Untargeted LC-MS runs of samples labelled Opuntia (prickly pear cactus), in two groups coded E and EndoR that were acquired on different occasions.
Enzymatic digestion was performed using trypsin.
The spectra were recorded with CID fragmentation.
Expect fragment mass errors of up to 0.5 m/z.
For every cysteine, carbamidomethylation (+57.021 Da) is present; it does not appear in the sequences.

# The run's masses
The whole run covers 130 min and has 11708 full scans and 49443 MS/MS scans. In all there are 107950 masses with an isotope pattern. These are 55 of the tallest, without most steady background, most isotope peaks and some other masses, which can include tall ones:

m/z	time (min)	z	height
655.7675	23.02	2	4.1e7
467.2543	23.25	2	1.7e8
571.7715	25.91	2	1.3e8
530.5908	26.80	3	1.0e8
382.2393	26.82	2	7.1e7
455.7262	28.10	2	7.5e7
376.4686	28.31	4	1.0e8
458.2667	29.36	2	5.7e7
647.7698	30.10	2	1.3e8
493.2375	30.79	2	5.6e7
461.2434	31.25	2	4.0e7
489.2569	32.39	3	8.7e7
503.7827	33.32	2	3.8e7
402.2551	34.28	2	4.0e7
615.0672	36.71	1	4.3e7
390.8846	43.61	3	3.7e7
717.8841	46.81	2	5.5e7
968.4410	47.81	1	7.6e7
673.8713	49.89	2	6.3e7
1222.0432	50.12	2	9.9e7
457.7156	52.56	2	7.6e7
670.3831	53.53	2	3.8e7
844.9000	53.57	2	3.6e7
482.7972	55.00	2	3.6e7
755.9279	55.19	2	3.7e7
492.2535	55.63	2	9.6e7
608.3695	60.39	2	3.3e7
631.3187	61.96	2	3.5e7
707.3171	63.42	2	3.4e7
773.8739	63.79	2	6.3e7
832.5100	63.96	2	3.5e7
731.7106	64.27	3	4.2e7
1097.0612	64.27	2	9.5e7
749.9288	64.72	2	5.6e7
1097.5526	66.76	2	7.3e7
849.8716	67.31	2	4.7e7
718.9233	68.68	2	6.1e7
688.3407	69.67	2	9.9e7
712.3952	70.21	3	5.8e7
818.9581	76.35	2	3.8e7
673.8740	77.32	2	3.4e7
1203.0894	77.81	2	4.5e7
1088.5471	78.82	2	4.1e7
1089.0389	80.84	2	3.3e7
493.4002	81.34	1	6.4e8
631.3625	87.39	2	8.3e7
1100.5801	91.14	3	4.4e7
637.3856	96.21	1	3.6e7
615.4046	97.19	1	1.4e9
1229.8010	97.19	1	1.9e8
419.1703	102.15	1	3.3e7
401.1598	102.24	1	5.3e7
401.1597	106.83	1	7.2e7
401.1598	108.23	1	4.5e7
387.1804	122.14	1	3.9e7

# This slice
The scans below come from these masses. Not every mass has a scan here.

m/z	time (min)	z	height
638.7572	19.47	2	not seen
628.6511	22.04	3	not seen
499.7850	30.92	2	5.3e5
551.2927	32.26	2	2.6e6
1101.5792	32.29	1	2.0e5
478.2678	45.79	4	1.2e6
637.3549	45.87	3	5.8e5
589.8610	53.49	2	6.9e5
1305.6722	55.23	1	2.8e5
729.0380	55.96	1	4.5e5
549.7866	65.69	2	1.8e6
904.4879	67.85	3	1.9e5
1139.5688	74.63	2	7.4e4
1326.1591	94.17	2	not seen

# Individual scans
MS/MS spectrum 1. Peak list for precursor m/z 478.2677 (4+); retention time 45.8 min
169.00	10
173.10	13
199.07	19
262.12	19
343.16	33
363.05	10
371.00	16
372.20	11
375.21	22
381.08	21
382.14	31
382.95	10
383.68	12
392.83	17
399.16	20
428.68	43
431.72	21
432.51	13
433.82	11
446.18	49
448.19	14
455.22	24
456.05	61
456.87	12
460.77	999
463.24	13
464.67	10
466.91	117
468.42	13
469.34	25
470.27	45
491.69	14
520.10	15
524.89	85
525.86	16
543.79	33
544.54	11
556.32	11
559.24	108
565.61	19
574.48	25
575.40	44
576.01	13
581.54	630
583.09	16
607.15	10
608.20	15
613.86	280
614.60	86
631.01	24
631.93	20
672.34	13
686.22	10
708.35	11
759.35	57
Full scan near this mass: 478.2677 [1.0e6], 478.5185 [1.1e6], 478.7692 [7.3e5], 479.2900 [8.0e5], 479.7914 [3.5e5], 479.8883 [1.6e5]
Peptide: APLRPDIVTYVHSNISK
Confidence: secure
Annotation: 581.54 (y15+++), 524.89 (y9++), 543.79 (y14+++), 343.16 (y6++), 382.14 (b7++), 574.48 (y10++), 631.01 (y11++), 431.72 (b8++)

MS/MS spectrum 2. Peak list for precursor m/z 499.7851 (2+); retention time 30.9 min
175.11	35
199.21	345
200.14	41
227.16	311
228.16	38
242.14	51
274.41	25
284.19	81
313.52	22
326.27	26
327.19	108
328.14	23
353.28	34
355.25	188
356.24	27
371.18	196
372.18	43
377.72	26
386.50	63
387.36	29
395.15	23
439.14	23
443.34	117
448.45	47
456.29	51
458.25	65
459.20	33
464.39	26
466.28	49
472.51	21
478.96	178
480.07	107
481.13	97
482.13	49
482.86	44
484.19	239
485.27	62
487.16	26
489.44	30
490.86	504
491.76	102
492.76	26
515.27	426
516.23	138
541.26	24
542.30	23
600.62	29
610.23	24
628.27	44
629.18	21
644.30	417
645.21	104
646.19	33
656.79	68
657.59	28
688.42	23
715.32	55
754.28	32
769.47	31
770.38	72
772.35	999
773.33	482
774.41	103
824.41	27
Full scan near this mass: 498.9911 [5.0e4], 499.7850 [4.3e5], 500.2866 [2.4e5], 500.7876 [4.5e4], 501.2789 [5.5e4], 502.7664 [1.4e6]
Peptide: LLGAEGSPVR
Confidence: secure
Annotation: 772.35 (y8), 490.86 (prec-H2O++), 773.33 (y8 isotope), 515.27 (y5), 644.30 (y6), 199.21 (a2), 227.16 (b2), 484.19 (b5), 371.18 (y3), 355.25 (b4), 516.23 (y5 isotope), 443.34 (y9++), 327.19 (a4), 645.21 (y6 isotope), 284.19 (b3), 458.25 (y4), 485.27 (b5 isotope), 715.32 (y7), 456.29 (a5), 466.28 (b5-H2O), 628.27 (b7), 372.18 (y3 isotope), 175.11 (y1), 353.28 (y3-H2O), 754.28 (y8-H2O), 824.41 (b9), 356.24 (b4 isotope), 610.23 (b7-H2O), 541.26 (b6), 629.18 (b7 isotope)

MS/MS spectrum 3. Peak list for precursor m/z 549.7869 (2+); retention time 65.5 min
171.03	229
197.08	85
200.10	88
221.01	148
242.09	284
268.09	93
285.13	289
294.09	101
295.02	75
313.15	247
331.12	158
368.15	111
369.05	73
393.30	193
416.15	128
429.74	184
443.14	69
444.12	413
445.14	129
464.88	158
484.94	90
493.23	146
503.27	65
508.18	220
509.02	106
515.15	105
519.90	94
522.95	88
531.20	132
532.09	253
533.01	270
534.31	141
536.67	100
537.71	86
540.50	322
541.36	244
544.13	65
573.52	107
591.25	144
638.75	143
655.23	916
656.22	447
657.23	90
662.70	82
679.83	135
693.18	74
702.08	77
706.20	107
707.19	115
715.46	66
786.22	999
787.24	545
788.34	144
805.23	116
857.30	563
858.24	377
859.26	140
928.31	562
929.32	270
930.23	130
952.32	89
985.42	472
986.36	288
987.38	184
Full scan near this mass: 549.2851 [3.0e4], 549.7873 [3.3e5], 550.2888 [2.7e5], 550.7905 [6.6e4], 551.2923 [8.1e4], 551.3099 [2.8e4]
Peptide: IGAAMFDVFK
Confidence: secure
Annotation: 786.22 (y6), 655.23 (y5), 857.30 (y7), 928.31 (y8), 787.24 (y6 isotope), 985.42 (y9), 656.22 (y5 isotope), 444.12 (b5), 858.24 (y7 isotope), 540.50 (prec-H2O++), 285.13 (a4), 986.36 (y9 isotope), 242.09 (b3), 929.32 (y8 isotope), 313.15 (b4), 171.03 (b2), 508.18 (y4), 393.30 (y3), 464.88 (y8++), 493.23 (y9++), 591.25 (b6), 445.14 (b5 isotope), 416.15 (a5), 805.23 (b8), 706.20 (b7), 294.09 (y2), 952.32 (b9)

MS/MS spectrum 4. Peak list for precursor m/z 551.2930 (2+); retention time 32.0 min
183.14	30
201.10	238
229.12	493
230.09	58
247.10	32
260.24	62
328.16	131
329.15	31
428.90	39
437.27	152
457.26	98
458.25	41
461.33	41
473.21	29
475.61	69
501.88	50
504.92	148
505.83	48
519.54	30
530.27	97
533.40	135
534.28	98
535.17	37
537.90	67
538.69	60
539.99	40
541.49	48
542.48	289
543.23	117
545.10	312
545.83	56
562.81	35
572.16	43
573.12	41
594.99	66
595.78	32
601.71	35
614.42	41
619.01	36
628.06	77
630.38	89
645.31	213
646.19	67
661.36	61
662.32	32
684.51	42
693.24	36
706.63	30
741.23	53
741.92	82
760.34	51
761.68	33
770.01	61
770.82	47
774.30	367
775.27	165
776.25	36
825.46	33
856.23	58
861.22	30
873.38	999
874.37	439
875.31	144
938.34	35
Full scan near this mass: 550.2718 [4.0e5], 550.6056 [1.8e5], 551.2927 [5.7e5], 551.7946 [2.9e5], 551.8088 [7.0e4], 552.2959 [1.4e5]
Peptide: VEVEDGNVLK
Confidence: secure
Annotation: 873.38 (y8), 229.12 (b2), 874.37 (y8 isotope), 774.30 (y7), 542.48 (prec-H2O++), 201.10 (a2), 645.31 (y6), 775.27 (y7 isotope), 437.27 (y8++), 328.16 (b3), 457.26 (b4), 530.27 (y5), 646.19 (y6 isotope), 260.24 (y2), 572.16 (b5), 458.25 (b4 isotope), 938.34 (b9-NH3), 473.21 (y4)

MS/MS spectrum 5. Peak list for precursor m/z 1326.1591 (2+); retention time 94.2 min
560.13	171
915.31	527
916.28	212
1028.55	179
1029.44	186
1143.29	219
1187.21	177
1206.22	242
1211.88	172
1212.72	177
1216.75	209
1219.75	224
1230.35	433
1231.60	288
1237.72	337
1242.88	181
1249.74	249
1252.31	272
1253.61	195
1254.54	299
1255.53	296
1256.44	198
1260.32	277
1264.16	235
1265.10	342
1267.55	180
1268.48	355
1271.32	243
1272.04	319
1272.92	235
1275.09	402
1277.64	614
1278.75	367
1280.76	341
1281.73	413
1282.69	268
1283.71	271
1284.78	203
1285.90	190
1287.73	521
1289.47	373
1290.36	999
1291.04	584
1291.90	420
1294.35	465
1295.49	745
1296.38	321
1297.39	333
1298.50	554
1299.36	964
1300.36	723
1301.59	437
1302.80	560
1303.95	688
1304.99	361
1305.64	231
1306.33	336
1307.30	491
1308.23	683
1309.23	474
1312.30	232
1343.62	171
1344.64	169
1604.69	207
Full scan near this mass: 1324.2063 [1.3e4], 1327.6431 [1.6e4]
Peptide: LSGMEISDLTMELSDLGQGLTQGVR as its M+1 isotope
Confidence: outside chance
Could also be: LSGMEISDLTMELSDIGQGLTQGVR as its M+1 isotope [outside chance]; LSGMEISDLTMELSDLGQGITQGVR as its M+1 isotope [outside chance]
Annotation (first sequence): 915.31 (y9), 1307.30 (b12), 1230.35 (y12), 1143.29 (y11), 916.28 (y9 isotope), 1029.44 (b10-H2O), 1028.55 (y10), 560.13 (y5), 1343.62 (y13), 1344.64 (y13 isotope)

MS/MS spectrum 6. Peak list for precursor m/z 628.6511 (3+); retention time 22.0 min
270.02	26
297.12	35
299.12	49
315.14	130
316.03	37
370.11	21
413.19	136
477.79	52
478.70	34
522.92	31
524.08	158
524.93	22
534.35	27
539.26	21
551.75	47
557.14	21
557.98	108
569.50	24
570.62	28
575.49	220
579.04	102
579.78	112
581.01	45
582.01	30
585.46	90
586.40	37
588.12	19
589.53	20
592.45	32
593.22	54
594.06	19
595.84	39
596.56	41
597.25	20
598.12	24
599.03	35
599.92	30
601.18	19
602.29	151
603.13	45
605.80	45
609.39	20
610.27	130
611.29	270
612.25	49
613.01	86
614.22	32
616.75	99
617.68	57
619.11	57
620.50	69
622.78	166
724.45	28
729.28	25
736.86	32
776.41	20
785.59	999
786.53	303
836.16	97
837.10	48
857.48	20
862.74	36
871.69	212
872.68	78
Peptide: AAATPSTDSKPEPAVDQAK
Confidence: secure
Annotation: 785.59 (y15++), 871.69 (y17++), 622.78 (prec-H2O+++), 524.08 (y15+++), 315.14 (b4), 557.98 (y16+++), 579.04 (b12++), 836.16 (y16++), 585.46 (y11++), 477.79 (y9++), 297.12 (b4-H2O), 857.48 (y8)

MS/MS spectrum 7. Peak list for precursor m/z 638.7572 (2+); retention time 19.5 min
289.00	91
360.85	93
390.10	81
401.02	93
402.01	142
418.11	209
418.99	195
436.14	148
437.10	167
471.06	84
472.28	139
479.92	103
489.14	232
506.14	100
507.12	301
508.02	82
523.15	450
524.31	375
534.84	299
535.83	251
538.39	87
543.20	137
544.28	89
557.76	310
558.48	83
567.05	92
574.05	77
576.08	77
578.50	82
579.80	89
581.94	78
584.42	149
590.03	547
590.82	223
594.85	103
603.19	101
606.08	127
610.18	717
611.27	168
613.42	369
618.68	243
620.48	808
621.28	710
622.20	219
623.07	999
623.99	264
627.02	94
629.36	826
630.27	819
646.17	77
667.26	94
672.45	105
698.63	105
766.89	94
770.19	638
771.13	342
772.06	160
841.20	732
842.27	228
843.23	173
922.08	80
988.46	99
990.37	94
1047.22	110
Peptide: SGGSFACSSCTR
Confidence: secure
Annotation: 629.36 (prec-H2O++), 841.20 (y7), 610.18 (y5), 770.19 (y6), 523.15 (y4), 771.13 (y6 isotope), 507.12 (b6), 489.14 (b6-H2O), 842.27 (y7 isotope), 418.11 (b5-H2O or y3-H2O), 611.27 (y5 isotope), 436.14 (y3 or b5), 506.14 (y4-NH3), 988.46 (y8), 667.26 (b7), 289.00 (b4), 508.02 (b6 isotope)

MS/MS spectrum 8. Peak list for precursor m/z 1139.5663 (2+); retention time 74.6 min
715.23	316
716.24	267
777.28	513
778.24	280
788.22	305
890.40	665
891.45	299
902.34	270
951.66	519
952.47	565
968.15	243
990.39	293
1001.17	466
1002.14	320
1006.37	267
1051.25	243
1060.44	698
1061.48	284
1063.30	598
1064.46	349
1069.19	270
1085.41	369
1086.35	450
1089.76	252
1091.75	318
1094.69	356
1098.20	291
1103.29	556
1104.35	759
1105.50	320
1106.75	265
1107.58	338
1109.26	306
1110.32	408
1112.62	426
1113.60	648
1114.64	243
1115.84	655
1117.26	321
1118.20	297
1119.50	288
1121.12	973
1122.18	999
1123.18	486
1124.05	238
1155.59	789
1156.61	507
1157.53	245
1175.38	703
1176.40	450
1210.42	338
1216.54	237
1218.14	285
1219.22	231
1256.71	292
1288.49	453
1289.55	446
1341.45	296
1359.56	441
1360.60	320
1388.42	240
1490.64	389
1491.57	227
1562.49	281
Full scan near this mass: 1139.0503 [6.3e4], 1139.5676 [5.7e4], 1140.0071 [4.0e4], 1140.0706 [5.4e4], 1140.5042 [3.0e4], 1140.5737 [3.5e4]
Peptide: SVEEASNAMALDGIIFEGTPVK
Confidence: probable
Annotation: 1175.38 (y11), 1060.44 (y10), 890.40 (y8), 1103.29 (b11), 777.28 (y7), 1288.49 (y12), 1176.40 (y11 isotope), 1289.55 (y12 isotope), 1359.56 (y13), 1490.64 (y14), 1360.60 (y13 isotope), 788.22 (b8), 891.45 (y8 isotope), 990.39 (b10), 1061.48 (y10 isotope), 778.24 (y7 isotope), 902.34 (b9-NH3), 1388.42 (b14), 1491.57 (y14 isotope)

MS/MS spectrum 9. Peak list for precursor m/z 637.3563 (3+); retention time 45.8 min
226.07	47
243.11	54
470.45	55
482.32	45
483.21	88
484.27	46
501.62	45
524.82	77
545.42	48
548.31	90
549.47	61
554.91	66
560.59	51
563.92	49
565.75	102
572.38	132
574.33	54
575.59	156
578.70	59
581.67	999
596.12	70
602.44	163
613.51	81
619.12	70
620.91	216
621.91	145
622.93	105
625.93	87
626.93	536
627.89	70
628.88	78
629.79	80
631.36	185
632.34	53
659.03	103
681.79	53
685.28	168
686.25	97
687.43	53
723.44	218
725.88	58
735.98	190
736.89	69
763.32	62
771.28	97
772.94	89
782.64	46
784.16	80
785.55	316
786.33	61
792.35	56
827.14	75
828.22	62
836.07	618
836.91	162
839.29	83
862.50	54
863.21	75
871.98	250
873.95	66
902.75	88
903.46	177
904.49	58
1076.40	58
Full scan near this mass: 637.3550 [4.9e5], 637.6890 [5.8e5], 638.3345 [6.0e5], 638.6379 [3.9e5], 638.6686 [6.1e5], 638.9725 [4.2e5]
Same neutral mass as scan 1, at another charge and at about the same time. The peaks in common include scan 1's y9++, y10++ and y15+++.
Peptide: APLRPDIVTYVHSNISK
Confidence: secure
Annotation: 581.67 (y15+++), 685.28 (y6), 686.25 (y6 isotope), 548.31 (y5), 839.29 (b15++), 613.51 (b11++), 524.82 (y9++), 763.32 (b7), 574.33 (y10++), 862.50 (b8), 681.79 (b12++), 563.92 (b10++), 782.64 (b14++), 482.32 (b9++)

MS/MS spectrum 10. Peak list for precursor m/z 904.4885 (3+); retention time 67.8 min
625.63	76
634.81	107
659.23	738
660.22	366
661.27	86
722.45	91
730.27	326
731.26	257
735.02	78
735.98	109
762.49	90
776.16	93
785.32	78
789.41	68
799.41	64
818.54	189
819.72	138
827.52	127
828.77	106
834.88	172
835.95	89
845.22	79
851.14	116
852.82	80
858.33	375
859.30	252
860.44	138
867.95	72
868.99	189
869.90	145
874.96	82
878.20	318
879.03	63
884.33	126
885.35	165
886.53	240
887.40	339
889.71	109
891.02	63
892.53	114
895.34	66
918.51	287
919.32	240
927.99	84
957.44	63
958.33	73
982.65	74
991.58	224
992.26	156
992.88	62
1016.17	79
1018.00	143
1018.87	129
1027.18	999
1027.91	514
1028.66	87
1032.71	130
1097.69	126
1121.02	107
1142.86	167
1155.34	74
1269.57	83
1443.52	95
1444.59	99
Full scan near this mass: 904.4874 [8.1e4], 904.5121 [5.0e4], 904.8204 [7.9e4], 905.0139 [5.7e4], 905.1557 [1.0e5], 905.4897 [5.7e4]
Peptide: VVSNFIAQALRDEPLTVQAPGTQTR
Confidence: uncertain
Could also be: VVSNFIAQAIRDEPLTVQAPGTQTR [uncertain]
Annotation (first sequence): 1027.18 (b19++), 659.23 (y6), 858.33 (y8), 730.27 (y7), 878.20 (b16++), 991.58 (b18++), 818.54 (b15-H2O++), 868.99 (b16-H2O++), 834.88 (y15++), 827.52 (b15++), 634.81 (y12++), 1444.59 (b13 isotope), 1443.52 (b13), 722.45 (b13++ or y20+++), 1269.57 (b24++), 957.44 (y9)

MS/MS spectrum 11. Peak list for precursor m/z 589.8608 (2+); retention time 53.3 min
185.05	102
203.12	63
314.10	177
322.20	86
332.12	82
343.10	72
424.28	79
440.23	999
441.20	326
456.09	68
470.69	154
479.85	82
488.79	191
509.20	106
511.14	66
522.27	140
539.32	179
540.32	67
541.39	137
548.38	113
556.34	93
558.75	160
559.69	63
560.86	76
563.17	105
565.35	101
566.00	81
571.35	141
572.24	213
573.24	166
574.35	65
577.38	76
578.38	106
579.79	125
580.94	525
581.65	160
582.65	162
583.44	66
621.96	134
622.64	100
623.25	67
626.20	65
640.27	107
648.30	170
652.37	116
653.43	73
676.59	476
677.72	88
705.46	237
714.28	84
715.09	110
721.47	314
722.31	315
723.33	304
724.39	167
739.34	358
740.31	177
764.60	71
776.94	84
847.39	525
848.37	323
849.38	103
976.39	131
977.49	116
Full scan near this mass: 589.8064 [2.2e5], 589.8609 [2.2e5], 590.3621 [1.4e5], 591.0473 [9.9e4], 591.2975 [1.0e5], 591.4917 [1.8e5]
Peptide: LNDLALVPPVK
Confidence: secure
Annotation: 440.23 (y4), 580.94 (prec-H2O++), 739.34 (b7), 441.20 (y4 isotope), 722.31 (b7-NH3), 539.32 (y5), 740.31 (b7 isotope), 522.27 (y5-NH3), 652.37 (y6), 640.27 (b6), 509.20 (b5-H2O), 456.09 (b4), 540.32 (y5 isotope), 623.25 (b6-NH3)

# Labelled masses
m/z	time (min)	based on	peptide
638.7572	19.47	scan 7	SGGSFACSSCTR
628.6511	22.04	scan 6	AAATPSTDSKPEPAVDQAK
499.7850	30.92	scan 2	LLGAEGSPVR
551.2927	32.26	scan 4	VEVEDGNVLK
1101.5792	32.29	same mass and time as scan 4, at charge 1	VEVEDGNVLK
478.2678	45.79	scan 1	APLRPDIVTYVHSNISK
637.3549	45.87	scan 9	APLRPDIVTYVHSNISK
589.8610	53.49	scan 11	LNDLALVPPVK
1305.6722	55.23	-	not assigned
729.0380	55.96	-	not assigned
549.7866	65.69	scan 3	IGAAMFDVFK
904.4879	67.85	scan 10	VVSNFIAQALRDEPLTVQAPGTQTR (I or L uncertain)
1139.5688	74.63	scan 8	SVEEASNAMALDGIIFEGTPVK
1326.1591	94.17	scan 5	LSGMEISDLTMELSDLGQGLTQGVR as its M+1 isotope (I or L uncertain)